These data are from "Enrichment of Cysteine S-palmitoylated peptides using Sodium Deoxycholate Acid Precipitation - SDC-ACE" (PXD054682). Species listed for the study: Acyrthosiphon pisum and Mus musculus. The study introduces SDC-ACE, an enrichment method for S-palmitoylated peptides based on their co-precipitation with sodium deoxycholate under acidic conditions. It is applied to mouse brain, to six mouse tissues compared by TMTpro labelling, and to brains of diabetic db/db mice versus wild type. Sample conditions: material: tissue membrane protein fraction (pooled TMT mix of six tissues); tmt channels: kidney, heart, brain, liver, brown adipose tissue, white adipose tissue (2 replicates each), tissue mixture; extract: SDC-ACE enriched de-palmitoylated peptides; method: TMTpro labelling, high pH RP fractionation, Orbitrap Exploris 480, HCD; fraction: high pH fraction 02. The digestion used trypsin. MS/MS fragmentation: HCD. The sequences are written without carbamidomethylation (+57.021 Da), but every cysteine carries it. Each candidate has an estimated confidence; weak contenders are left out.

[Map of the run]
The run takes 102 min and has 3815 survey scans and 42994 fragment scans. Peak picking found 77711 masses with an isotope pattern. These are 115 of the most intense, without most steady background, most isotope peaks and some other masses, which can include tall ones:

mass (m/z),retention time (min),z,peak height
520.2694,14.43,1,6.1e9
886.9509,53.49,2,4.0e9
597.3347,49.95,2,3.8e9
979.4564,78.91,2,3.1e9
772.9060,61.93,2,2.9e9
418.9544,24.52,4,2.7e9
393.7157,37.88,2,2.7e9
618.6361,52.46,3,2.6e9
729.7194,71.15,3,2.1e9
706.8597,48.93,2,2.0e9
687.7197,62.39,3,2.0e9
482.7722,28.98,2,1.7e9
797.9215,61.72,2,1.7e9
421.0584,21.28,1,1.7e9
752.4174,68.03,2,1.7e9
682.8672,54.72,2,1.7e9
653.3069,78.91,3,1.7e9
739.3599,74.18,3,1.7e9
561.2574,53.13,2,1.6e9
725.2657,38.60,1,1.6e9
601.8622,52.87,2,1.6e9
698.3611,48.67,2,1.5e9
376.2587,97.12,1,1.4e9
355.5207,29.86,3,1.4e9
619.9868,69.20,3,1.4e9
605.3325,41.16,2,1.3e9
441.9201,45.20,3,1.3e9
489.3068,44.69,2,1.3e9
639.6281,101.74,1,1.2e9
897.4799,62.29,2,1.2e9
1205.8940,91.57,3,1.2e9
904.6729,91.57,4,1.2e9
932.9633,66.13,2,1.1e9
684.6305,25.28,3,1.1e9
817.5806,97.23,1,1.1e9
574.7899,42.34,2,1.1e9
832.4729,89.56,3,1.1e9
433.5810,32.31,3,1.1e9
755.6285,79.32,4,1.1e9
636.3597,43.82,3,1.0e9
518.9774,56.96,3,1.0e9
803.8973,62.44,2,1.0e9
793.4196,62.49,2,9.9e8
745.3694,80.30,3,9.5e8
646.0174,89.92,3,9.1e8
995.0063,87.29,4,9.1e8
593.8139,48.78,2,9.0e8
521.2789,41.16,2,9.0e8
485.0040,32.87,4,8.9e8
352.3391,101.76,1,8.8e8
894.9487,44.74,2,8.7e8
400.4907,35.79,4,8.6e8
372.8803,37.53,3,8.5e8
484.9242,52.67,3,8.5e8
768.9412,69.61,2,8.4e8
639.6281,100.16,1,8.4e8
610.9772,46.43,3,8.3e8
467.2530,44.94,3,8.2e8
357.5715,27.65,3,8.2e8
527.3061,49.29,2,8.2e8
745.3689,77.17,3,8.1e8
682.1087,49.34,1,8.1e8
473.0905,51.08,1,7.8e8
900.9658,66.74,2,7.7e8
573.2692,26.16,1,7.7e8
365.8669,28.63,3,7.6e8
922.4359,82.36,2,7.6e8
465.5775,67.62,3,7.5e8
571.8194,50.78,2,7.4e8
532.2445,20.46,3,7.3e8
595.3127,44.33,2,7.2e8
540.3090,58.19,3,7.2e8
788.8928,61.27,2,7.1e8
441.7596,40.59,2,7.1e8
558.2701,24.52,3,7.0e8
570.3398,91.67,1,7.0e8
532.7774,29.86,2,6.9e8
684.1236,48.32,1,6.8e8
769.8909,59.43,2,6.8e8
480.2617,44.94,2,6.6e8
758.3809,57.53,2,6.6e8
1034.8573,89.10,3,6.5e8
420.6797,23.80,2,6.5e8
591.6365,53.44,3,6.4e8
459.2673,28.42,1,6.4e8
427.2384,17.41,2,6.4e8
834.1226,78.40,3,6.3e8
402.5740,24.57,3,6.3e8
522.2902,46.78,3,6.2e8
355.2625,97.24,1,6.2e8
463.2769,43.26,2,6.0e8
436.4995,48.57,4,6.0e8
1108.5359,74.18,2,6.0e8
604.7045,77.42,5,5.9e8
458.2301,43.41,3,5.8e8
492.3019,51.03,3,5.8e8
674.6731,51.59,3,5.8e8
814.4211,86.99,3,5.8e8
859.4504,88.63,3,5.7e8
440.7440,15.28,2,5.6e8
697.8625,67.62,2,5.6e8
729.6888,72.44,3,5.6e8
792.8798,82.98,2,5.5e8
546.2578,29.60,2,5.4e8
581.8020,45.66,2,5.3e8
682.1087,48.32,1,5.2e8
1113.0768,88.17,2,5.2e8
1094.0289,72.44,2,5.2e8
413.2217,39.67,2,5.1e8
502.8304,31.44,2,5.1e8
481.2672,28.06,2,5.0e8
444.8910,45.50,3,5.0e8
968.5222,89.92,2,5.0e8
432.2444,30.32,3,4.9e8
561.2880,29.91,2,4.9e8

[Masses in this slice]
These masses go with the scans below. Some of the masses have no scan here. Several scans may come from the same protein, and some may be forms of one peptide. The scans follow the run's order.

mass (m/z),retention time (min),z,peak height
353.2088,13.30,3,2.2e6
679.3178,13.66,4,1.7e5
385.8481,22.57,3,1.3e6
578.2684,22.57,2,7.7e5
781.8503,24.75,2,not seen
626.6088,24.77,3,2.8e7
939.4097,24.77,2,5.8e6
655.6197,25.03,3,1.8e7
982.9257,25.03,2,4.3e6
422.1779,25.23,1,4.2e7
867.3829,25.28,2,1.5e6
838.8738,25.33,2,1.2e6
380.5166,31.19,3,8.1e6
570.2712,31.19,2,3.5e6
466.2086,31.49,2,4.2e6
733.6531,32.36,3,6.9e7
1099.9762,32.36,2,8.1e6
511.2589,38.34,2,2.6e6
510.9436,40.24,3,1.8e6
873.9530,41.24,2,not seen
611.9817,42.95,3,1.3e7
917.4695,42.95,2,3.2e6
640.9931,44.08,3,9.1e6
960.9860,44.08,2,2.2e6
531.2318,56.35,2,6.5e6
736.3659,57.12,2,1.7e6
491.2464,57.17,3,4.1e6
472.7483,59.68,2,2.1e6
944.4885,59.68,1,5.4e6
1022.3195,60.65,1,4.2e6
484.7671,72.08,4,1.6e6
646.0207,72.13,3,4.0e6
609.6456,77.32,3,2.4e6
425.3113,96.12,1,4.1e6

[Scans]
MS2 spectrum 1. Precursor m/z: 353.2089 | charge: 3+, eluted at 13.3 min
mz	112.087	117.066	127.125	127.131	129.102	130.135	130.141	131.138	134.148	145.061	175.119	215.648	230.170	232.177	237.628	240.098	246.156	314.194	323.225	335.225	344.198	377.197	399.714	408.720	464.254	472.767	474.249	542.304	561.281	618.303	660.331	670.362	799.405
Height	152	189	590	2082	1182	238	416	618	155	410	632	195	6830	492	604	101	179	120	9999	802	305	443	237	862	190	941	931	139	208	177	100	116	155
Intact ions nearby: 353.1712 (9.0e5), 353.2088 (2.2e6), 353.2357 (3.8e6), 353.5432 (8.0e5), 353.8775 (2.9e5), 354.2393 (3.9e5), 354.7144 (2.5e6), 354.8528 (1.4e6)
Peptide call: LKEQEVRR
Probability: 90%
Fragment annotation: {"112.087": "imm. R-NH3", "175.119": "y1", "215.648": "y3++", "314.194": "y2-NH3", "344.198": "y5++", "399.714": "y6-H2O++", "408.720": "y6++", "464.254": "y7-NH3++", "472.767": "y7++", "542.304": "y4-NH3", "670.362": "y5-NH3", "799.405": "y6-NH3"}

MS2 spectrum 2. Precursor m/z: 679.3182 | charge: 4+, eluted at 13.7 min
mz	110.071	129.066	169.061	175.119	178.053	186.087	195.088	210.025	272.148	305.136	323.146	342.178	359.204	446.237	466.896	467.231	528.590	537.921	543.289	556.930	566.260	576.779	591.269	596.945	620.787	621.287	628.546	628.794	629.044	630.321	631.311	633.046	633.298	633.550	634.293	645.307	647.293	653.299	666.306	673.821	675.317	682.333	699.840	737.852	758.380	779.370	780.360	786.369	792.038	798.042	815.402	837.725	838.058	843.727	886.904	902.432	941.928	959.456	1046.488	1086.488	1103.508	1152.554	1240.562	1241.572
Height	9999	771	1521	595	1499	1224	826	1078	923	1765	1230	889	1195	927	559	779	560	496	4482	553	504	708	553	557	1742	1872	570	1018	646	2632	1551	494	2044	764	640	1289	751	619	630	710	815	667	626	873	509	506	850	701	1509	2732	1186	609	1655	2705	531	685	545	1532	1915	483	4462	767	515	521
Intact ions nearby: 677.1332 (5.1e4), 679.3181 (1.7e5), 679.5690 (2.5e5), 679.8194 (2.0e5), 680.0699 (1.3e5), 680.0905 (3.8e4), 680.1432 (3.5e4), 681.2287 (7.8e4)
Peptide call: no reliable match

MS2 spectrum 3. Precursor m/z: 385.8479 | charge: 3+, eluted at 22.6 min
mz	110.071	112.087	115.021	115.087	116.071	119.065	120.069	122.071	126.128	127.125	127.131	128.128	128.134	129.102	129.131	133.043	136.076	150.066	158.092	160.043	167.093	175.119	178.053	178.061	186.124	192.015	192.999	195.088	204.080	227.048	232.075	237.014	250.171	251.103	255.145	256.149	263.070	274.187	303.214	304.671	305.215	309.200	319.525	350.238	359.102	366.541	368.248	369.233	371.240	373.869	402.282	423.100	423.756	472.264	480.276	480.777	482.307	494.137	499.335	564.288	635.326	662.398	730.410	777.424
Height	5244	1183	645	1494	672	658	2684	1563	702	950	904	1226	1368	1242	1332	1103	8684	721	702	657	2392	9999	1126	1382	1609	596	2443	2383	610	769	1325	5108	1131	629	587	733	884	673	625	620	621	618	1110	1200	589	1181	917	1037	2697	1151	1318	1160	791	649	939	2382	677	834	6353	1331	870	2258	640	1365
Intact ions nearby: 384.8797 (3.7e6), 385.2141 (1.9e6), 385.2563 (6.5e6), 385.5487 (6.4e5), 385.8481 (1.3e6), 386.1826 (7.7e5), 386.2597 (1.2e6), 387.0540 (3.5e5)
Peptide call: ACM[+15.9949]DYPVRK
Probability: 99%
Fragment annotation: {"112.087": "imm. R-NH3", "129.102": "y1-H2O", "133.043": "imm. C(cam)", "136.076": "imm. Y", "204.080": "a2", "232.075": "b2", "250.171": "y4++", "303.214": "y2", "402.282": "y3", "423.100": "int. CM[+15.9949]D", "482.307": "y4-NH3", "494.137": "b4", "499.335": "y4", "662.398": "y5", "777.424": "y6"}

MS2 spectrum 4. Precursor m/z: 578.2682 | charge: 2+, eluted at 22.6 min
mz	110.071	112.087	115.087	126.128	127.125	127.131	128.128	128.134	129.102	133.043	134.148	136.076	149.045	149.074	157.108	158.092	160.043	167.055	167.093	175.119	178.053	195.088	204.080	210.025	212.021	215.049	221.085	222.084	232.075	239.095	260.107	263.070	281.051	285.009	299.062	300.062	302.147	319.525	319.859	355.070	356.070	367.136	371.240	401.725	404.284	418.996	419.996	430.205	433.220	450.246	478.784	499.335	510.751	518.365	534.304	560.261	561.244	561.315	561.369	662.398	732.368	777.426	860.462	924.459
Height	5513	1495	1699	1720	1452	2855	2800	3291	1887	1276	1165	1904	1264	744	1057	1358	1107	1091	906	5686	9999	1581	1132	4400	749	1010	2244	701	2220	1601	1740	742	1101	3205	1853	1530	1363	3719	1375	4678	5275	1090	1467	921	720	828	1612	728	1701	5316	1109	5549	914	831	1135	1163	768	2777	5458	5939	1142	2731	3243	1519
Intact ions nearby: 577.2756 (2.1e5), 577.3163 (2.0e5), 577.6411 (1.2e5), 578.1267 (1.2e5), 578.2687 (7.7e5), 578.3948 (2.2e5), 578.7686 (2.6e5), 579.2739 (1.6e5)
The same neutral mass as scan 3, at another charge and at about the same time. Shared peaks include that scan's b2, y4, y5 and y6.
Peptide call: ACM[+15.9949]DYPVRK
Probability: 90%
Fragment annotation: {"112.087": "imm. R-NH3", "129.102": "y1-H2O", "133.043": "imm. C(cam)", "136.076": "imm. Y", "204.080": "a2", "232.075": "b2", "499.335": "y4", "662.398": "y5", "777.426": "y6", "860.462": "y7-CH4SO", "924.459": "y7"}

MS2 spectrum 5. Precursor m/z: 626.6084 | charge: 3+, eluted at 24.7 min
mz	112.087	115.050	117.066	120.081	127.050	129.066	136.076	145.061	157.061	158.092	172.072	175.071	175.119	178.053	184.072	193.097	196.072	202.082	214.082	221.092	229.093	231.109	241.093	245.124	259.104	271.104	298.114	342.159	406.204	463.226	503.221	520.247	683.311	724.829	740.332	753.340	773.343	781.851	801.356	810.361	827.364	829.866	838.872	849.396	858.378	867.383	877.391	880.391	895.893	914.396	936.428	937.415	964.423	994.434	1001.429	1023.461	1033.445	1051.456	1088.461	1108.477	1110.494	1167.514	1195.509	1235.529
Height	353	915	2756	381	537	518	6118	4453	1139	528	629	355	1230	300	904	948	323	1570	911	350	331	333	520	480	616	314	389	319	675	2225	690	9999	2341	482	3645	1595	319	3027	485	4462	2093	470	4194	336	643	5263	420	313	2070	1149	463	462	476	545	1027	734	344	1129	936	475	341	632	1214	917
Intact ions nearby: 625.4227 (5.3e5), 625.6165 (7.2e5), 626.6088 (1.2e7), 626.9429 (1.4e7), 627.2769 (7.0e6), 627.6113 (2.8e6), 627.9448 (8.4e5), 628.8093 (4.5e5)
Peptide call: SGGGGGGGRFSSSSGYGGGSSR
Probability: 99%
Fragment annotation: {"112.087": "imm. R-NH3", "115.050": "int. GG", "117.066": "a2", "120.081": "imm. F", "127.050": "b2-H2O", "136.076": "imm. Y", "145.061": "b2", "157.061": "int. SS-H2O", "158.092": "y1-NH3", "172.072": "int. GGG", "175.071": "int. SS", "175.119": "y1", "184.072": "b3-H2O", "193.097": "int. GY-CO", "202.082": "b3", "221.092": "int. GY", "229.093": "int. GGGG", "231.109": "a4", "241.093": "b4-H2O", "245.124": "y2-NH3", "259.104": "b4", "298.114": "b5-H2O", "342.159": "y7++", "406.204": "y4", "463.226": "y5", "503.221": "y6-NH3", "520.247": "y6", "683.311": "y7", "724.829": "y15++", "740.332": "y8", "753.340": "y16++", "781.851": "y17++", "801.356": "y18-H2O++", "810.361": "y18++", "827.364": "y9", "829.866": "y19-H2O++", "838.872": "y19++", "849.396": "a11", "858.378": "y20-H2O++", "867.383": "y20++", "877.391": "b11", "895.893": "y21++", "914.396": "y10", "936.428": "a12", "964.423": "b12", "1001.429": "y11", "1023.461": "a13", "1033.445": "b13-H2O", "1051.456": "b13", "1088.461": "y12", "1167.514": "a15", "1195.509": "b15", "1235.529": "y13"}

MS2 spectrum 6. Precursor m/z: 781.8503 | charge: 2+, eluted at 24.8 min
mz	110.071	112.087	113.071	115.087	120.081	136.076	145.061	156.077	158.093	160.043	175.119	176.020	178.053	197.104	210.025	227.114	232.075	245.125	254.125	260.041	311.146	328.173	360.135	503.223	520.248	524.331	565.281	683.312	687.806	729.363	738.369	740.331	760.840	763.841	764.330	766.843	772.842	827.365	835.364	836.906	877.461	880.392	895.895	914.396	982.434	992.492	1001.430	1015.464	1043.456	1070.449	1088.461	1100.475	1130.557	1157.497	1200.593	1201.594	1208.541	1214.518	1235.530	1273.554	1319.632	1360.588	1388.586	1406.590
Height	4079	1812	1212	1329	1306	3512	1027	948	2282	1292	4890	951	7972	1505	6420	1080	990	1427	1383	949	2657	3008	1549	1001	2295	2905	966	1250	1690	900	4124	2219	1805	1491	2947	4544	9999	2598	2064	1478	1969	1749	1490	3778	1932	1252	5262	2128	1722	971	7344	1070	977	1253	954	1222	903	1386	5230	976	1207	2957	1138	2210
Relative to scan 5, the neutral mass is about 315.12 Da lighter. The peaks in common include scan 5's y6, y7, y8, y9, y10, y11, y12 and y13. Shifted by that mass: that scan's b15 to 880.392 (b10 here).
Peptide call: GGGRFSSSSGYGGGSSR
Probability: 99%
Fragment annotation: {"112.087": "imm. R-NH3", "120.081": "imm. F", "136.076": "imm. Y", "145.061": "int. SG", "158.093": "y1-NH3", "175.119": "y1", "245.125": "y2-NH3", "311.146": "b4-NH3", "328.173": "b4", "503.223": "y6-NH3", "520.248": "y6", "683.312": "y7", "687.806": "y14-NH3++", "740.331": "y8", "772.842": "precursor-H2O++", "827.365": "y9", "880.392": "b10", "914.396": "y10", "1001.430": "y11", "1015.464": "a11", "1043.456": "b11", "1070.449": "y12-H2O", "1088.461": "y12", "1100.475": "b12", "1157.497": "b13", "1214.518": "b14", "1235.530": "y13", "1360.588": "a16", "1388.586": "b16"}

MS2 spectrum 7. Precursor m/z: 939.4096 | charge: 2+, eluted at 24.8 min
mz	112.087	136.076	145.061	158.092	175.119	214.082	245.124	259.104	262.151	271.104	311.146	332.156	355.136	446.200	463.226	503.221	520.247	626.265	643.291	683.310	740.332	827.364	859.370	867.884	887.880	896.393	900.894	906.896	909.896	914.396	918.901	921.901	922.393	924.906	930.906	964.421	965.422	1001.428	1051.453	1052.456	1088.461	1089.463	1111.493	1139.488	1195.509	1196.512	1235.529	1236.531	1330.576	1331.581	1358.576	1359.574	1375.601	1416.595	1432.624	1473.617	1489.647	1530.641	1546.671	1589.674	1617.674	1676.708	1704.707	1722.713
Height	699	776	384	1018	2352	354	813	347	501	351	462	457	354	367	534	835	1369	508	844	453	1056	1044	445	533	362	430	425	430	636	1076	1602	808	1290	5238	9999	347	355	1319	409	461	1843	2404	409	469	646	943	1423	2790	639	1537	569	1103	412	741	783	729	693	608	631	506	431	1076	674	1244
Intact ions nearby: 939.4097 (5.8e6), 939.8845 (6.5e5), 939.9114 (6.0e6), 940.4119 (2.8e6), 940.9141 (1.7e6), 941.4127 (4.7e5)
The same neutral mass as scan 5, at another charge and at about the same time. Shared peaks include that scan's y6, y7, y8, y9, y10, y11, y12 and y13.
Peptide call: SGGGGGGGRFSSSSGYGGGSSR
Probability: 99%
Fragment annotation: {"112.087": "imm. R-NH3", "136.076": "imm. Y", "145.061": "b2", "158.092": "y1-NH3", "175.119": "y1", "245.124": "y2-NH3", "259.104": "b4", "262.151": "y2", "332.156": "y3-NH3", "355.136": "b6-H2O", "446.200": "y5-NH3", "463.226": "y5", "503.221": "y6-NH3", "520.247": "y6", "626.265": "b9-NH3", "643.291": "b9", "683.310": "y7", "740.332": "y8", "827.364": "y9", "896.393": "y10-H2O", "914.396": "y10", "964.421": "b12", "965.422": "b12 M+1", "1001.428": "y11", "1051.453": "b13", "1052.456": "b13 M+1", "1088.461": "y12", "1089.463": "y12 M+1", "1195.509": "b15", "1196.512": "b15 M+1", "1235.529": "y13", "1330.576": "a16", "1358.576": "b16"}

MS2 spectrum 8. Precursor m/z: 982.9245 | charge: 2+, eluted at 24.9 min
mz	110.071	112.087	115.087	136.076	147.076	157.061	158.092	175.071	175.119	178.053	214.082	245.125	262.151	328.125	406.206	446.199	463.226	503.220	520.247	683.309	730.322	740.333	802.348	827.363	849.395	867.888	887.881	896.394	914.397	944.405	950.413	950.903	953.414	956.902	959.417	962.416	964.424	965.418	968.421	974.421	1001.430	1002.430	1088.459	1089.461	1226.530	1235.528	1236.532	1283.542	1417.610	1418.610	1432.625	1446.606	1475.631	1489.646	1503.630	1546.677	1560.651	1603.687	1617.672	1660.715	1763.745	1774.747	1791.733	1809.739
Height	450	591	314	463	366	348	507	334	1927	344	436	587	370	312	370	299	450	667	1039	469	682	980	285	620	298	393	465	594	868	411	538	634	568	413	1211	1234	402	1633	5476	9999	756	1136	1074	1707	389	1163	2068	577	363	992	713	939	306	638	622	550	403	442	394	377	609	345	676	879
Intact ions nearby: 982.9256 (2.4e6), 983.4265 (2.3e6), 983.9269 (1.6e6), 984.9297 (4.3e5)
Relative to scan 7, this peptide measures about 87.03 Da heavier. Shared peaks include scan 7's y6, y7, y8, y9, y10, y11, y12 and y13. Moved by the same mass: that scan's b9 to 730.322 (b10 here).
Peptide call: SSGGGGGGGRFSSSSGYGGGSSR
Probability: 99%
Fragment annotation: {"112.087": "imm. R-NH3", "136.076": "imm. Y", "147.076": "a2", "157.061": "b2-H2O", "158.092": "y1-NH3", "175.071": "b2", "175.119": "y1", "214.082": "b3-H2O", "245.125": "y2-NH3", "262.151": "y2", "328.125": "b5-H2O", "406.206": "y4", "446.199": "y5-NH3", "463.226": "y5", "503.220": "y6-NH3", "520.247": "y6", "683.309": "y7", "730.322": "b10", "740.333": "y8", "827.363": "y9", "914.397": "y10", "964.424": "b12", "974.421": "precursor-NH3++", "1001.430": "y11", "1088.459": "y12", "1235.528": "y13"}

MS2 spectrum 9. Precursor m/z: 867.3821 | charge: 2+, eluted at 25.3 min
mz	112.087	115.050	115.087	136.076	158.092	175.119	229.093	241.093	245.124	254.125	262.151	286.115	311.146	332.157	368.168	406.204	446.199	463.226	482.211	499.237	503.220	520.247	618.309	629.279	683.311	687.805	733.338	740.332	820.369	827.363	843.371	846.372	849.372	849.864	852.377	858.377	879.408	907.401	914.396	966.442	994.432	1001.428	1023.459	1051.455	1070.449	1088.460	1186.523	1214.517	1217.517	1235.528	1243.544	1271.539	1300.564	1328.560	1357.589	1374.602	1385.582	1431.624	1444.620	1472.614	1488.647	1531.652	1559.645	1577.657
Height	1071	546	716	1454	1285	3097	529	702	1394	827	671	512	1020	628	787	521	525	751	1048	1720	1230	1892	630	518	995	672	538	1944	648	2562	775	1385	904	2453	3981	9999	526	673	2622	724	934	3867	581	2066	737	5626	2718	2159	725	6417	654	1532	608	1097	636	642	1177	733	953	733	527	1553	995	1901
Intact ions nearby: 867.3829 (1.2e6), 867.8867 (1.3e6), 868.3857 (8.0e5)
Against scan 5, this peptide measures about 144.05 Da lighter. Recurring here: scan 5's y6, y7, y8, y9, y10, y11, y12 and y13. Moved by the same mass: that scan's b4 to 115.050 (b2 here), b11 to 733.338 (b9 here), b12 to 820.369 (b10 here), b13 to 907.401 (b11 here), b15 to 1051.455 (b13 here).
Peptide call: GGGGGGRFSSSSGYGGGSSR
Probability: 99%
Fragment annotation: {"112.087": "imm. R-NH3", "115.050": "b2", "136.076": "imm. Y", "158.092": "y1-NH3", "175.119": "y1", "229.093": "b4", "245.124": "y2-NH3", "262.151": "y2", "286.115": "b5", "332.157": "y3-NH3", "406.204": "y4", "446.199": "y5-NH3", "463.226": "y5", "482.211": "b7-NH3", "499.237": "b7", "503.220": "y6-NH3", "520.247": "y6", "629.279": "b8-NH3", "683.311": "y7", "687.805": "y14-NH3++", "733.338": "b9", "740.332": "y8", "820.369": "b10", "827.363": "y9", "858.377": "precursor-H2O++", "879.408": "a11", "907.401": "b11", "914.396": "y10", "966.442": "a12", "994.432": "b12", "1001.428": "y11", "1023.459": "a13", "1051.455": "b13", "1070.449": "y12-H2O", "1088.460": "y12", "1186.523": "a14", "1214.517": "b14", "1217.517": "y13-H2O", "1235.528": "y13", "1243.544": "a15", "1271.539": "b15", "1300.564": "a16", "1328.560": "b16", "1357.589": "a17", "1374.602": "y14-NH3", "1385.582": "b17", "1431.624": "y15-NH3", "1444.620": "a18", "1472.614": "b18", "1488.647": "y16-NH3", "1531.652": "a19", "1559.645": "b19"}

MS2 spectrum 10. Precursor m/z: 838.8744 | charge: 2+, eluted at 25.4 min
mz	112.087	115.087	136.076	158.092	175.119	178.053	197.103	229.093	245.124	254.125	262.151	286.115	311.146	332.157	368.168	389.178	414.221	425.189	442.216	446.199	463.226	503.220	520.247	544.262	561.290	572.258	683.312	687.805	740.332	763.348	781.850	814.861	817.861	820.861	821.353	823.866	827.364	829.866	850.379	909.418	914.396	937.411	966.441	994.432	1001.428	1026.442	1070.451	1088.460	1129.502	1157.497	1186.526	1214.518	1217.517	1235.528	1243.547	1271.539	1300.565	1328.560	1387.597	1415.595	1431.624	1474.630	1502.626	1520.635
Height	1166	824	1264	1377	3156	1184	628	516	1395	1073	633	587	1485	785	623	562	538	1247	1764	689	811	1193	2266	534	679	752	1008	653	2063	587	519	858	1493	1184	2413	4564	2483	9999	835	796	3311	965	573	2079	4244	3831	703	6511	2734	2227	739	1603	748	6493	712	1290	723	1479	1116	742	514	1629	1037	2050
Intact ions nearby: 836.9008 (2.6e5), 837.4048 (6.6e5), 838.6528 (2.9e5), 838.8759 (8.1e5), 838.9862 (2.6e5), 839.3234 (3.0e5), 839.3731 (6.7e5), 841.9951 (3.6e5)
Against scan 9, this peptide measures about 57.02 Da lighter. Recurring here: that scan's y6, y7, y8, y9, y10, y11, y12 and y13. Moved by the same mass: that scan's b7 to 442.216 (b6 here), b10 to 763.348 (b9 here), b11 to 850.379 (b10 here), b12 to 937.411 (b11 here), b13 to 994.432 (b12 here).
Peptide call: GGGGGRFSSSSGYGGGSSR
Probability: 99%
Fragment annotation: {"112.087": "imm. R-NH3", "136.076": "imm. Y", "158.092": "y1-NH3", "175.119": "y1", "229.093": "b4", "245.124": "y2-NH3", "262.151": "y2", "286.115": "b5", "332.157": "y3-NH3", "389.178": "y4-NH3", "414.221": "a6", "425.189": "b6-NH3", "442.216": "b6", "446.199": "y5-NH3", "463.226": "y5", "503.220": "y6-NH3", "520.247": "y6", "572.258": "b7-NH3", "683.312": "y7", "687.805": "y14-NH3++", "740.332": "y8", "763.348": "b9", "781.850": "y17++", "827.364": "y9", "829.866": "precursor-H2O++", "850.379": "b10", "909.418": "a11", "914.396": "y10", "937.411": "b11", "966.441": "a12", "994.432": "b12", "1001.428": "y11", "1070.451": "y12-H2O", "1088.460": "y12", "1129.502": "a13", "1157.497": "b13", "1186.526": "a14", "1214.518": "b14", "1217.517": "y13-H2O", "1235.528": "y13", "1243.547": "a15", "1271.539": "b15", "1300.565": "a16", "1328.560": "b16", "1387.597": "a17", "1415.595": "b17", "1431.624": "y15-NH3", "1474.630": "a18", "1502.626": "b18"}

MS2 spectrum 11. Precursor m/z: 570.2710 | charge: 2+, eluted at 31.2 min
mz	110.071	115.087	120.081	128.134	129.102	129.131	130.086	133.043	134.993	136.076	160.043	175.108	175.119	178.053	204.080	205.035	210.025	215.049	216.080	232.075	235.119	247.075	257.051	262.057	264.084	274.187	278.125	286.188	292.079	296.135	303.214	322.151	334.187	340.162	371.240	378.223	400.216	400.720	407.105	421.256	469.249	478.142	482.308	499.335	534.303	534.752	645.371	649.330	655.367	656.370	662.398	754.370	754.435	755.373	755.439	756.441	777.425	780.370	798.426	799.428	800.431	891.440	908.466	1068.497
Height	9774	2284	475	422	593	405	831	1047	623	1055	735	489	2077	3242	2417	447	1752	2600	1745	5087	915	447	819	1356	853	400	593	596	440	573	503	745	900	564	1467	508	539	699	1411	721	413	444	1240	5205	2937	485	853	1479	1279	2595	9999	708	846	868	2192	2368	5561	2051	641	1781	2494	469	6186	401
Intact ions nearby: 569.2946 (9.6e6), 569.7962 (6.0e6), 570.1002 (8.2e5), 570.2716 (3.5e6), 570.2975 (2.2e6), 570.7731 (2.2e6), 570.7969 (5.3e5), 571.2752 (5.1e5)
Against scan 4, the neutral mass is about 15.99 Da lighter. Recurring here: scan 4's b2, y4, y5 and y6. Shifted by that mass: scan 4's y7 to 908.466.
Peptide call: ACMDYPVRK
Probability: 99%
Fragment annotation: {"129.102": "y1-H2O", "130.086": "y1-NH3", "133.043": "imm. C(cam)", "136.076": "imm. Y", "204.080": "a2", "232.075": "b2", "286.188": "y2-NH3", "303.214": "y2", "407.105": "int. CMD", "478.142": "b4", "482.308": "y4-NH3", "499.335": "y4", "534.752": "y8++", "645.371": "y5-NH3", "662.398": "y5", "777.425": "y6", "891.440": "y7-NH3", "908.466": "y7", "1068.497": "y8"}

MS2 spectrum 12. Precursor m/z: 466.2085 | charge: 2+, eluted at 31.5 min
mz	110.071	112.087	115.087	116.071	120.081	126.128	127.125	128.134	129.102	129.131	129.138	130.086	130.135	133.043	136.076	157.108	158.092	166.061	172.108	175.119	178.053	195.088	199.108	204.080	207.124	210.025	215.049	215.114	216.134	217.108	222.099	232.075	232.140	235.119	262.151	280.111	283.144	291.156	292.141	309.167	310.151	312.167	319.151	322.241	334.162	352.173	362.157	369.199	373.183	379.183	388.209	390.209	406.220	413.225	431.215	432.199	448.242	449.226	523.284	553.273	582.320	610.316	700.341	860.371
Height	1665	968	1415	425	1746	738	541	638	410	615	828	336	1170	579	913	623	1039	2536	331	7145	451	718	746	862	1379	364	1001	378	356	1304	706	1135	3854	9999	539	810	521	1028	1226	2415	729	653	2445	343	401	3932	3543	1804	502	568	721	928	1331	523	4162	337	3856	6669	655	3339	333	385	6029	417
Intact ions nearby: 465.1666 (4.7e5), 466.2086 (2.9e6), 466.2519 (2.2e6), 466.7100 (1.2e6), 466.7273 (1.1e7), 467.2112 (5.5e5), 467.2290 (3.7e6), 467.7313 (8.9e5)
Peptide call: ACFYQSR
Probability: 99%
Fragment annotation: {"112.087": "imm. R-NH3", "120.081": "imm. F", "133.043": "imm. C(cam)", "136.076": "imm. Y", "157.108": "y1-H2O", "158.092": "y1-NH3", "175.119": "y1", "204.080": "a2", "232.075": "b2", "262.151": "y2", "373.183": "y3-NH3", "390.209": "y3", "553.273": "y4", "700.341": "y5", "860.371": "y6"}

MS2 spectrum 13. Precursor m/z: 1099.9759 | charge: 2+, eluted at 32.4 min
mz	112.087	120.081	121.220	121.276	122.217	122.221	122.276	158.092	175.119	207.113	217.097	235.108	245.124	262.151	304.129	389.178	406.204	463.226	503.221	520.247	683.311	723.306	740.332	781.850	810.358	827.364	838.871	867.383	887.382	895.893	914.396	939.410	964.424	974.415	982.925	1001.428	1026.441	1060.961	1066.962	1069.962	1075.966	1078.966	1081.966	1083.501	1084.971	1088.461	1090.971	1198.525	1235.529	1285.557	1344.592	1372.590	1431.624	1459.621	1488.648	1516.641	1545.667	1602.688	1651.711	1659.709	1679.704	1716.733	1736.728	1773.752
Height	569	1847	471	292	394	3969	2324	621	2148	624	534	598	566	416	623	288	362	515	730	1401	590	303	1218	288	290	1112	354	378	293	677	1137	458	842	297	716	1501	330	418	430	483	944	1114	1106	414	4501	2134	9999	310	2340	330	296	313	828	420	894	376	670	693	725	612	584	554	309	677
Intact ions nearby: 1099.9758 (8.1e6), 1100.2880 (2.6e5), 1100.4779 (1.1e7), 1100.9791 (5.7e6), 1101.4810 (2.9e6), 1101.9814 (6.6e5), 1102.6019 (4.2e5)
Against scan 8, this peptide measures about 234.10 Da heavier. Shared peaks include scan 8's y6, y7, y8, y9, y10, y11, y12 and y13. Shifted by that mass: that scan's b10 to 964.424 (b12 here), b12 to 1198.525 (b14 here).
Peptide call: FSSSGGGGGGGRFSSSSGYGGGSSR
Probability: 99%
Fragment annotation: {"112.087": "imm. R-NH3", "120.081": "imm. F", "158.092": "y1-NH3", "175.119": "y1", "207.113": "a2", "217.097": "b2-H2O", "235.108": "b2", "245.124": "y2-NH3", "262.151": "y2", "304.129": "b3-H2O", "389.178": "y4-NH3", "406.204": "y4", "463.226": "y5", "503.221": "y6-NH3", "520.247": "y6", "683.311": "y7", "723.306": "y8-NH3", "740.332": "y8", "781.850": "y17++", "810.358": "y18++", "827.364": "y9", "838.871": "y19++", "867.383": "y20++", "887.382": "y21-NH3++", "895.893": "y21++", "914.396": "y10", "939.410": "y22++", "964.424": "b12", "974.415": "y23-NH3++", "982.925": "y23++", "1001.428": "y11", "1026.441": "y24++", "1088.461": "y12", "1090.971": "precursor-H2O++", "1198.525": "b14", "1235.529": "y13", "1285.557": "b15", "1344.592": "a16", "1372.590": "b16", "1431.624": "y15-NH3", "1459.621": "b17", "1488.648": "y16-NH3", "1516.641": "b18", "1545.667": "y17-NH3", "1602.688": "y18-NH3", "1651.711": "a19", "1659.709": "y19-NH3", "1679.704": "b19", "1716.733": "y20-NH3", "1736.728": "b20", "1773.752": "y21-NH3"}

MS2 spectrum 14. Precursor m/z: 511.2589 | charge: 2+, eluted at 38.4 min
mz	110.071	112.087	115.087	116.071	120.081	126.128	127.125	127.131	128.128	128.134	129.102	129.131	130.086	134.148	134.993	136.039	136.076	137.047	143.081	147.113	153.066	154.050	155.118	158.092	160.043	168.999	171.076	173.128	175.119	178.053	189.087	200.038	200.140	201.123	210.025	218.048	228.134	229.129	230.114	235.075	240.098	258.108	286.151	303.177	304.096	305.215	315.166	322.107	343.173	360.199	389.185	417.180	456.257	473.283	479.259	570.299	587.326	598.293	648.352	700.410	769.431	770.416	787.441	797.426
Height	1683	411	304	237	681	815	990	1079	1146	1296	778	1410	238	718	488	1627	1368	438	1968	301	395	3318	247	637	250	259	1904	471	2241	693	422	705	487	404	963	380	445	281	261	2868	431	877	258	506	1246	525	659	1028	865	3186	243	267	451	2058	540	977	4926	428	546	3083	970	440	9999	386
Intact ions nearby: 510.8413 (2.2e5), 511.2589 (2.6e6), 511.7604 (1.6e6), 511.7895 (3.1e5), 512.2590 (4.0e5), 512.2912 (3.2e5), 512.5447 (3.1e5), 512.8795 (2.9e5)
Peptide call: SM[+15.9949]SLNIGGAR
Probability: 99%
Fragment annotation: {"112.087": "imm. R-NH3", "158.092": "y1-NH3", "171.076": "b2-CH4SO", "173.128": "int. SL-CO", "175.119": "y1", "200.140": "int. LN-CO", "201.123": "int. SL", "228.134": "int. LN", "229.129": "y2-NH3", "235.075": "b2", "258.108": "b3-CH4SO", "286.151": "y3-NH3", "303.177": "y3", "304.096": "b3-H2O", "315.166": "int. SLN", "322.107": "b3", "343.173": "y4-NH3", "360.199": "y4", "417.180": "b4-H2O", "456.257": "y5-NH3", "473.283": "y5", "479.259": "precursor-CH4SO++", "570.299": "y6-NH3", "587.326": "y6", "700.410": "y7", "769.431": "y8-H2O", "770.416": "y8-NH3", "787.441": "y8"}

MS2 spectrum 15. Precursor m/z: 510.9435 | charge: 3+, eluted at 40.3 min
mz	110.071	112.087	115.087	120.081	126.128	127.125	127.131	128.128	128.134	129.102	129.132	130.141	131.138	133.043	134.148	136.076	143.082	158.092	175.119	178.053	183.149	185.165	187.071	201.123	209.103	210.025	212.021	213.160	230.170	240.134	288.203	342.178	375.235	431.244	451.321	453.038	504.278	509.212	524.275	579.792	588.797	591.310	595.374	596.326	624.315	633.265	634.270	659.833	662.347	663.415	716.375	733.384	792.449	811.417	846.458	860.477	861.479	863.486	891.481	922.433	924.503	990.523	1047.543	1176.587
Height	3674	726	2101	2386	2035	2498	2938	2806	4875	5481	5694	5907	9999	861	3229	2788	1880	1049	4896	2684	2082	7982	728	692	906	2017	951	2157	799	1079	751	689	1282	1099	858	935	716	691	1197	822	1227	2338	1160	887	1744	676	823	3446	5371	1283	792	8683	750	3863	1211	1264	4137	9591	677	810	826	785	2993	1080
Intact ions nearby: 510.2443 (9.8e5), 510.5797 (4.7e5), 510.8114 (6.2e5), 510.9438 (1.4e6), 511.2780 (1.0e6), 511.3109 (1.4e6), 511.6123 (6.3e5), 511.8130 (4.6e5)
Peptide call: VIAAEGEKAASESLR
Probability: 99%
Fragment annotation: {"112.087": "imm. R-NH3", "158.092": "y1-NH3", "175.119": "y1", "185.165": "a2", "213.160": "b2", "288.203": "y2", "375.235": "y3", "431.244": "y8++", "504.278": "y4", "524.275": "y10++", "579.792": "y11-H2O++", "588.797": "y11++", "591.310": "y5", "624.315": "y12++", "659.833": "y13++", "662.347": "y6", "716.375": "y14++", "733.384": "y7", "861.479": "y8", "990.523": "y9", "1047.543": "y10", "1176.587": "y11"}

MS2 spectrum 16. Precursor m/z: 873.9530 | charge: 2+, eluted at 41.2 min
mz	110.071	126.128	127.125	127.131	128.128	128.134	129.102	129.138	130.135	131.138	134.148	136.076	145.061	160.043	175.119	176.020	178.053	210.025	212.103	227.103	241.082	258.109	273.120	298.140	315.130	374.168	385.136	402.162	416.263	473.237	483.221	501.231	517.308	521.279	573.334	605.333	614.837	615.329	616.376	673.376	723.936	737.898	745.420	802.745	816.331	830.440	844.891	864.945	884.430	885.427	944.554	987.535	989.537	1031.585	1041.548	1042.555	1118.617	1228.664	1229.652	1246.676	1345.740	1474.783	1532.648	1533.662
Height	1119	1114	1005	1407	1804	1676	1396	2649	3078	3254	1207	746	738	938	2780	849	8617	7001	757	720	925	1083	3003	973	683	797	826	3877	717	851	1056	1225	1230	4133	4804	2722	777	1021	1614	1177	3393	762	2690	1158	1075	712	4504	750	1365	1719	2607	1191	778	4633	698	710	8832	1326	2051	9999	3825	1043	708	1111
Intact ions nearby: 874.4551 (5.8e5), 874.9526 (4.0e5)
Peptide call: SGQEVQSSAKEVTQLR
Probability: 99%
Fragment annotation: {"145.061": "b2", "175.119": "y1", "258.109": "int. QE", "273.120": "b3", "315.130": "int. GQE", "374.168": "a4", "385.136": "b4-NH3", "402.162": "b4", "416.263": "y3", "473.237": "a5", "483.221": "b5-H2O", "501.231": "b5", "517.308": "y4", "614.837": "y11-H2O++", "615.329": "y11-NH3++", "616.376": "y5", "673.376": "y12++", "737.898": "y13++", "745.420": "y6", "830.440": "y15++", "864.945": "precursor-H2O++", "944.554": "y8", "1031.585": "y9", "1118.617": "y10", "1228.664": "y11-H2O", "1229.652": "y11-NH3", "1246.676": "y11", "1345.740": "y12", "1474.783": "y13"}

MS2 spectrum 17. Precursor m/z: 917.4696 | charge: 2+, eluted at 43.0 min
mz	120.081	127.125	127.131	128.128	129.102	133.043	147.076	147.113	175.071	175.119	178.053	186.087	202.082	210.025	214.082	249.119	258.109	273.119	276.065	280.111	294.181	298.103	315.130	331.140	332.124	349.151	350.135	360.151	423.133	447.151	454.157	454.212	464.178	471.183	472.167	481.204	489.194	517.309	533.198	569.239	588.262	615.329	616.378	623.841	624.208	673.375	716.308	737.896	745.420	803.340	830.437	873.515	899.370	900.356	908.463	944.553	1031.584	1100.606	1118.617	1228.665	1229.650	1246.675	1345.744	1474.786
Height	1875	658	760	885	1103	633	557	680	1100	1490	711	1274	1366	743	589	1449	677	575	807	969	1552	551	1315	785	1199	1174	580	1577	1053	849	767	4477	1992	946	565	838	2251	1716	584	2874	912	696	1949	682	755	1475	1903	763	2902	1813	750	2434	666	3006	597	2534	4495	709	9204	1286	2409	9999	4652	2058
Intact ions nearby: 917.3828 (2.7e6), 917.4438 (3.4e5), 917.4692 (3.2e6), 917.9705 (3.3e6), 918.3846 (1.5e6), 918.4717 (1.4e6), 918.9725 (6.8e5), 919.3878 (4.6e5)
Compared with scan 16, the neutral mass is about 87.03 Da heavier. Shared peaks include that scan's y9, y10, y11, y12, y12++, y13, y13++ and y15++. Shifted by that mass: scan 16's b3 to 360.151 (b4 here), b4 to 489.194 (b5 here), b5 to 588.262 (b6 here).
Peptide call: SSGQEVQSSAKEVTQLR
Probability: 99%
Fragment annotation: {"147.076": "a2", "175.071": "b2", "175.119": "y1", "186.087": "int. GQ", "214.082": "b3-H2O", "258.109": "int. QE", "273.119": "int. SGQ", "315.130": "int. GQE", "360.151": "b4", "471.183": "b5-H2O", "472.167": "b5-NH3", "489.194": "b5", "517.309": "y4", "588.262": "b6", "615.329": "y11-NH3++", "616.378": "y5", "623.841": "y11++", "673.375": "y12++", "737.896": "y13++", "745.420": "y6", "830.437": "y15++", "873.515": "y7", "908.463": "precursor-H2O++", "944.553": "y8", "1031.584": "y9", "1100.606": "y10-H2O", "1118.617": "y10", "1228.665": "y11-H2O", "1229.650": "y11-NH3", "1246.675": "y11", "1345.744": "y12", "1474.786": "y13"}

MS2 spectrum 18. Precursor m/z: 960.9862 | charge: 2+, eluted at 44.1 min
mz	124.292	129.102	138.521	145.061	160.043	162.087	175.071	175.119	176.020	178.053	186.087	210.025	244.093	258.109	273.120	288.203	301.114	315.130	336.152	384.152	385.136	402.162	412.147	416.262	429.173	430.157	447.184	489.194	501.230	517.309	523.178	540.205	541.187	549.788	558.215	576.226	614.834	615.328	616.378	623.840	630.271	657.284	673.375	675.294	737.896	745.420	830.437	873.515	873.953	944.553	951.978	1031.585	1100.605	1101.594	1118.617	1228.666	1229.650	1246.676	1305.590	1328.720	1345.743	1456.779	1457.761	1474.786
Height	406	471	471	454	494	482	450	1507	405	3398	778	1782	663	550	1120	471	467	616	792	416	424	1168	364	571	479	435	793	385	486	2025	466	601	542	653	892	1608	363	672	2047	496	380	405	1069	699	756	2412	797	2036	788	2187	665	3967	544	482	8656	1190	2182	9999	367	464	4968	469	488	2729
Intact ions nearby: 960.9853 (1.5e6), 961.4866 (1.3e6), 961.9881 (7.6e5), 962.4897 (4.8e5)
Relative to scan 17, this peptide measures about 87.03 Da heavier. Shared peaks include that scan's y10, y11, y11++, y12, y12++, y13, y13++ and y15++. Moved by the same mass: that scan's b4 to 447.184 (b5 here), b5 to 576.226 (b6 here), b6 to 675.294 (b7 here).
Peptide call: SSSGQEVQSSAKEVTQLR
Probability: 99%
Fragment annotation: {"145.061": "int. SG", "175.071": "b2", "175.119": "y1", "186.087": "int. GQ", "244.093": "b3-H2O", "258.109": "int. QE", "273.120": "int. SGQ", "288.203": "y2", "301.114": "b4-H2O", "315.130": "int. GQE", "402.162": "int. SGQE", "416.262": "y3", "429.173": "b5-H2O", "430.157": "b5-NH3", "447.184": "b5", "517.309": "y4", "558.215": "b6-H2O", "576.226": "b6", "614.834": "y11-H2O++", "615.328": "y11-NH3++", "616.378": "y5", "623.840": "y11++", "657.284": "b7-H2O", "673.375": "y12++", "675.294": "b7", "737.896": "y13++", "745.420": "y6", "830.437": "y15++", "873.515": "y7", "873.953": "y16++", "944.553": "y8", "951.978": "precursor-H2O++", "1031.585": "y9", "1100.605": "y10-H2O", "1101.594": "y10-NH3", "1118.617": "y10", "1228.666": "y11-H2O", "1229.650": "y11-NH3", "1246.676": "y11", "1305.590": "b13", "1328.720": "y12-NH3", "1345.743": "y12", "1456.779": "y13-H2O", "1457.761": "y13-NH3", "1474.786": "y13"}

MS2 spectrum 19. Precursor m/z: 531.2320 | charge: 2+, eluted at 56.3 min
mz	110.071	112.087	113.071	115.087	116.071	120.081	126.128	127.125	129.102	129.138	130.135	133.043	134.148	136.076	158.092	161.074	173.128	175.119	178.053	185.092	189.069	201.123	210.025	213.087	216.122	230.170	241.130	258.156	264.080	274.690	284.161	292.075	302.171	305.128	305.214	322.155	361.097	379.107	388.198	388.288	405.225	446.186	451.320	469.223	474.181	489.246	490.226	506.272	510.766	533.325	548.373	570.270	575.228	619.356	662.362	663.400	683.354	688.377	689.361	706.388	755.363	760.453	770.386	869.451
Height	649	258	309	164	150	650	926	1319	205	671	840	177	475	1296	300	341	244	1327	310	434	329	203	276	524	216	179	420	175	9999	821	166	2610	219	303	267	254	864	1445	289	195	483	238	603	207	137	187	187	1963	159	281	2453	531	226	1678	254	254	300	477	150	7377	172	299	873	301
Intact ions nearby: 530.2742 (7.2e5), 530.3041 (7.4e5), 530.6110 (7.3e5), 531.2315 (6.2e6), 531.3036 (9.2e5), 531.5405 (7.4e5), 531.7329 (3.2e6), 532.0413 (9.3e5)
Peptide call: no peptide assigned

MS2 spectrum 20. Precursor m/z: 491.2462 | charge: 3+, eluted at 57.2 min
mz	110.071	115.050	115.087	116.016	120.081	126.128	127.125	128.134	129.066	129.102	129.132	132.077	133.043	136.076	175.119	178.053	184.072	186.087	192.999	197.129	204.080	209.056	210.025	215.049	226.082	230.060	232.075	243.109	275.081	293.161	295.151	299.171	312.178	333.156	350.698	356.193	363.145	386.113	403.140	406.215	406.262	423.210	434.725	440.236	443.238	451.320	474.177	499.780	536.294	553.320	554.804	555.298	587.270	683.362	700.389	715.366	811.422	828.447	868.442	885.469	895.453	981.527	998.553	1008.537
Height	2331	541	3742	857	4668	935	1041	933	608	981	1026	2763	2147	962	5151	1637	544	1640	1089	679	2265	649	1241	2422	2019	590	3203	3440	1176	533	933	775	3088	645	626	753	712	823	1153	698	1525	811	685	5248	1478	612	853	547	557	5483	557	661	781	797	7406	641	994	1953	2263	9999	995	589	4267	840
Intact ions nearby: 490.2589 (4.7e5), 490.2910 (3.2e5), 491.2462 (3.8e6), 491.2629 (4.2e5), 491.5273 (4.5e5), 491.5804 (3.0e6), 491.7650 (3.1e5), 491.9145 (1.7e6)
Peptide call: ACNQLGQFLQHR
Probability: 99%
Fragment annotation: {"110.071": "imm. H", "120.081": "imm. F", "133.043": "imm. C(cam)", "175.119": "y1", "186.087": "int. GQ", "204.080": "a2", "232.075": "b2", "243.109": "int. NQ", "275.081": "int. CN", "295.151": "y2-NH3", "299.171": "int. QLG", "312.178": "y2", "333.156": "int. GQF", "350.698": "y5++", "356.193": "int. NQL", "403.140": "int. CNQ", "406.215": "y6-NH3++", "423.210": "y3-NH3", "434.725": "y7-NH3++", "440.236": "y3", "443.238": "y7++", "474.177": "b4", "499.780": "y8++", "536.294": "y4-NH3", "553.320": "y4", "555.298": "y9-NH3++", "683.362": "y5-NH3", "700.389": "y5", "811.422": "y6-NH3", "828.447": "y6", "868.442": "y7-NH3", "885.469": "y7", "981.527": "y8-NH3", "998.553": "y8"}

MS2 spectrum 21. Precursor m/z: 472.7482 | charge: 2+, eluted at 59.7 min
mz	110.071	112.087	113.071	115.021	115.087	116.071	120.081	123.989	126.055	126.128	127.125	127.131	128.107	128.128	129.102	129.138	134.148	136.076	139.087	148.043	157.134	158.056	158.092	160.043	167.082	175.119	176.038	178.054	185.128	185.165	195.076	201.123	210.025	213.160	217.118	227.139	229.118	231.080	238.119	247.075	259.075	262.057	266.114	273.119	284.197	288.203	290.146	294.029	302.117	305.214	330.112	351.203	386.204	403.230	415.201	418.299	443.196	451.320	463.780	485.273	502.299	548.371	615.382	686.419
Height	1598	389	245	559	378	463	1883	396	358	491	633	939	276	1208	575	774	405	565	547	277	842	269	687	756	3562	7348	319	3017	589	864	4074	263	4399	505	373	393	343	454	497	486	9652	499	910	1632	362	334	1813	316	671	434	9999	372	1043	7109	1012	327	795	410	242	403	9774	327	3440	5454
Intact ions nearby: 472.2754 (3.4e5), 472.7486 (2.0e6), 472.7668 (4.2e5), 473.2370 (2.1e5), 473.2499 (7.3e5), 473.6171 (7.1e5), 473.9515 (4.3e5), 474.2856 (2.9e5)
Peptide call: [-17.0265]-QM[+15.9949]ALVLDR
Probability: 99%
Fragment annotation: {"112.087": "imm. R-NH3", "157.134": "int. AL-CO", "158.092": "y1-NH3", "175.119": "y1", "185.128": "int. AL", "185.165": "int. LV-CO", "195.076": "b2-CH4SO", "201.123": "int. LD-CO", "213.160": "int. LV", "229.118": "int. LD", "231.080": "a2", "259.075": "b2", "266.114": "b3-CH4SO", "273.119": "y2-NH3", "284.197": "int. ALV", "290.146": "y2", "302.117": "a3", "330.112": "b3", "386.204": "y3-NH3", "403.230": "y3", "415.201": "a4", "443.196": "b4", "485.273": "y4-NH3", "502.299": "y4", "615.382": "y5", "686.419": "y6"}

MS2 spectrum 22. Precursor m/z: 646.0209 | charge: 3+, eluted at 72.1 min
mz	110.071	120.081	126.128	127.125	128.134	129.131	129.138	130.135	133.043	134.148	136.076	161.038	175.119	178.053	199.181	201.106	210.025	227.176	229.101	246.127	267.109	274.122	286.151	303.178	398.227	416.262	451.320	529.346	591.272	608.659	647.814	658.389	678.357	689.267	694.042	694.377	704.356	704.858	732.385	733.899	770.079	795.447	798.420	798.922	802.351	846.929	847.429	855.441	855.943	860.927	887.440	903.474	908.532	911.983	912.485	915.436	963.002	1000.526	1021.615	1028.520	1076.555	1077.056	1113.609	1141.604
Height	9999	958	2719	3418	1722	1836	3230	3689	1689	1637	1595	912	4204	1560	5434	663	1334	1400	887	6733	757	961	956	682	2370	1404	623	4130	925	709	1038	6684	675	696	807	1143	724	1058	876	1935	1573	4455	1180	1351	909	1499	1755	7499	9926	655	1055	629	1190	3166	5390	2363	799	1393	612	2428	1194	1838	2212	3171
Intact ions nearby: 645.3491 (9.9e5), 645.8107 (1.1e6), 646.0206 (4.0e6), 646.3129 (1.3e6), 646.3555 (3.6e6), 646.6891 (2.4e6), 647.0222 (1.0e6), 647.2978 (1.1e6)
Peptide call: LLNECRELLHEIIQR
Probability: 99%
Fragment annotation: {"110.071": "imm. H", "133.043": "imm. C(cam)", "175.119": "y1", "199.181": "a2", "227.176": "b2", "267.109": "int. HE", "286.151": "y2-NH3", "303.178": "y2", "398.227": "y6++", "416.262": "y3", "529.346": "y4", "658.389": "y5", "704.356": "b11++", "704.858": "b11++ M+1", "733.899": "y11++", "795.447": "y6", "798.420": "y12++", "798.922": "y12++ M+1", "846.929": "y13-NH3++", "847.429": "y13-NH3++ M+1", "855.441": "y13++", "855.943": "y13++ M+1", "887.440": "a7", "903.474": "y14-NH3++", "908.532": "y7", "911.983": "y14++", "912.485": "y14++ M+1", "915.436": "b7", "1000.526": "a8", "1021.615": "y8", "1028.520": "b8", "1113.609": "a9", "1141.604": "b9"}

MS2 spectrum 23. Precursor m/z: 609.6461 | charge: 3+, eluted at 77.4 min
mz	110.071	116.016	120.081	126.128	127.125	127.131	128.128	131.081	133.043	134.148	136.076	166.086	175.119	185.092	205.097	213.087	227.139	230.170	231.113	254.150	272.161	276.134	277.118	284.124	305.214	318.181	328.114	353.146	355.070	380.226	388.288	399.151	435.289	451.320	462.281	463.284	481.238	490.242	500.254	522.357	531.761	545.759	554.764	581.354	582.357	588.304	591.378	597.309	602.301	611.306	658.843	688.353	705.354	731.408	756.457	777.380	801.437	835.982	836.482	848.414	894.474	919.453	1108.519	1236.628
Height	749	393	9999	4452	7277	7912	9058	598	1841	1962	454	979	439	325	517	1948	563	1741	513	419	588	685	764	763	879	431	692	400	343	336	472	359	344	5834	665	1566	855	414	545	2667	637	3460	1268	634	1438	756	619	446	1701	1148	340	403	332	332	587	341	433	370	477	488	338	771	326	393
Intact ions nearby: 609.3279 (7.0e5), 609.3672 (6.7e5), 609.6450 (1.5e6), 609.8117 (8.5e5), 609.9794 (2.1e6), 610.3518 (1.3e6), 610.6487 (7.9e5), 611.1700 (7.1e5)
Peptide call: EPVSRHLCELLAQQF
Probability: 90%
Fragment annotation: {"110.071": "imm. H", "120.081": "imm. F", "133.043": "imm. C(cam)", "166.086": "y1", "276.134": "y2-H2O", "277.118": "y2-NH3", "481.238": "b8-H2O++", "490.242": "b8++", "545.759": "b9-H2O++", "554.764": "b9++", "602.301": "b10-H2O++", "611.306": "b10++", "658.843": "b11-H2O++", "688.353": "b6-H2O", "801.437": "b7-H2O", "1108.519": "b9"}

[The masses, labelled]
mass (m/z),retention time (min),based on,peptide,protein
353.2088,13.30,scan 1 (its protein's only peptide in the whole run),LKEQEVRR,Ndufb5 (rests on one peptide)
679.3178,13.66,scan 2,unassigned,-
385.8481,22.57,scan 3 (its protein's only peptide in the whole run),ACM[+15.9949]DYPVRK,Pttg1ip (rests on one peptide)
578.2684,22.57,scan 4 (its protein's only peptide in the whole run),ACM[+15.9949]DYPVRK,Pttg1ip (rests on one peptide)
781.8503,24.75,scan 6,GGGRFSSSSGYGGGSSR,"KRT9 of Homo sapiens (or a close relative), a contaminant"
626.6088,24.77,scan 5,SGGGGGGGRFSSSSGYGGGSSR,"KRT9 of Homo sapiens (or a close relative), a contaminant"
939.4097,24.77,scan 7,SGGGGGGGRFSSSSGYGGGSSR,"KRT9 of Homo sapiens (or a close relative), a contaminant"
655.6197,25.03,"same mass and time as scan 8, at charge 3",SSGGGGGGGRFSSSSGYGGGSSR,"KRT9 of Homo sapiens (or a close relative), a contaminant"
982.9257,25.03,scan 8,SSGGGGGGGRFSSSSGYGGGSSR,"KRT9 of Homo sapiens (or a close relative), a contaminant"
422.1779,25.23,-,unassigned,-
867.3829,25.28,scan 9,GGGGGGRFSSSSGYGGGSSR,"KRT9 of Homo sapiens (or a close relative), a contaminant"
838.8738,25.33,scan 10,GGGGGRFSSSSGYGGGSSR,"KRT9 of Homo sapiens (or a close relative), a contaminant"
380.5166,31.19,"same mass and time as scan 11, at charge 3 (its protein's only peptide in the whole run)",ACMDYPVRK,Pttg1ip (rests on one peptide)
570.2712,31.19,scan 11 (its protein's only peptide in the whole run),ACMDYPVRK,Pttg1ip (rests on one peptide)
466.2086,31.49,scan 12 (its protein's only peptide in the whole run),ACFYQSR,Lgr4 (rests on one peptide)
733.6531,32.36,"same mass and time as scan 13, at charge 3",FSSSGGGGGGGRFSSSSGYGGGSSR,"KRT9 of Homo sapiens (or a close relative), a contaminant"
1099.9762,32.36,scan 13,FSSSGGGGGGGRFSSSSGYGGGSSR,"KRT9 of Homo sapiens (or a close relative), a contaminant"
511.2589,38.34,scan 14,SM[+15.9949]SLNIGGAR,Pi4ka
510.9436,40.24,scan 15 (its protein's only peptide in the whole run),VIAAEGEKAASESLR,Nphs2 (rests on one peptide)
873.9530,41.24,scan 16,SGQEVQSSAKEVTQLR,"KRT9 of Homo sapiens (or a close relative), a contaminant"
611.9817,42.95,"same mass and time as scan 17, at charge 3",SSGQEVQSSAKEVTQLR,"KRT9 of Homo sapiens (or a close relative), a contaminant"
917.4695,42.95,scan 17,SSGQEVQSSAKEVTQLR,"KRT9 of Homo sapiens (or a close relative), a contaminant"
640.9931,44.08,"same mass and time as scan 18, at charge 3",SSSGQEVQSSAKEVTQLR,"KRT9 of Homo sapiens (or a close relative), a contaminant"
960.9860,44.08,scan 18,SSSGQEVQSSAKEVTQLR,"KRT9 of Homo sapiens (or a close relative), a contaminant"
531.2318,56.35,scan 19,unassigned,-
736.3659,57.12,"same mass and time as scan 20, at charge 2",ACNQLGQFLQHR,Ap2a1 (or a close relative)
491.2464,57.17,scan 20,ACNQLGQFLQHR,Ap2a1 (or a close relative)
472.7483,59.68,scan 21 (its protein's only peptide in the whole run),[-17.0265]-QM[+15.9949]ALVLDR,Tkfc (rests on one peptide)
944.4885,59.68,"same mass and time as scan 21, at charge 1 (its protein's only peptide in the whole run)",[-17.0265]-QM[+15.9949]ALVLDR,Tkfc (rests on one peptide)
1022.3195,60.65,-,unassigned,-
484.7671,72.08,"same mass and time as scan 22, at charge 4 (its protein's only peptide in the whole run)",LLNECRELLHEIIQR,Tnfaip8 (rests on one peptide)
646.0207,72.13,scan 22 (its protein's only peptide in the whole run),LLNECRELLHEIIQR,Tnfaip8 (rests on one peptide)
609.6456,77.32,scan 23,EPVSRHLCELLAQQF,Ap2a1
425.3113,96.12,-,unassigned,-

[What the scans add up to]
- Scans 5, 6, 7, 8, 9, 10, 13, 16, 17 and 18: 9 peptides of Keratin, type I cytoskeletal 9 (KRT9, P35527, Homo sapiens), a common contaminant. These scans cover residues 35-59 and 357-374 of its 623 residues.
- Scans 20 and 23: 2 peptides of AP-2 complex subunit alpha-1 (Ap2a1, P17426). These scans cover residues 330-341 and 963-977 of its 977 residues. 1 of the peptides could also come from a close relative.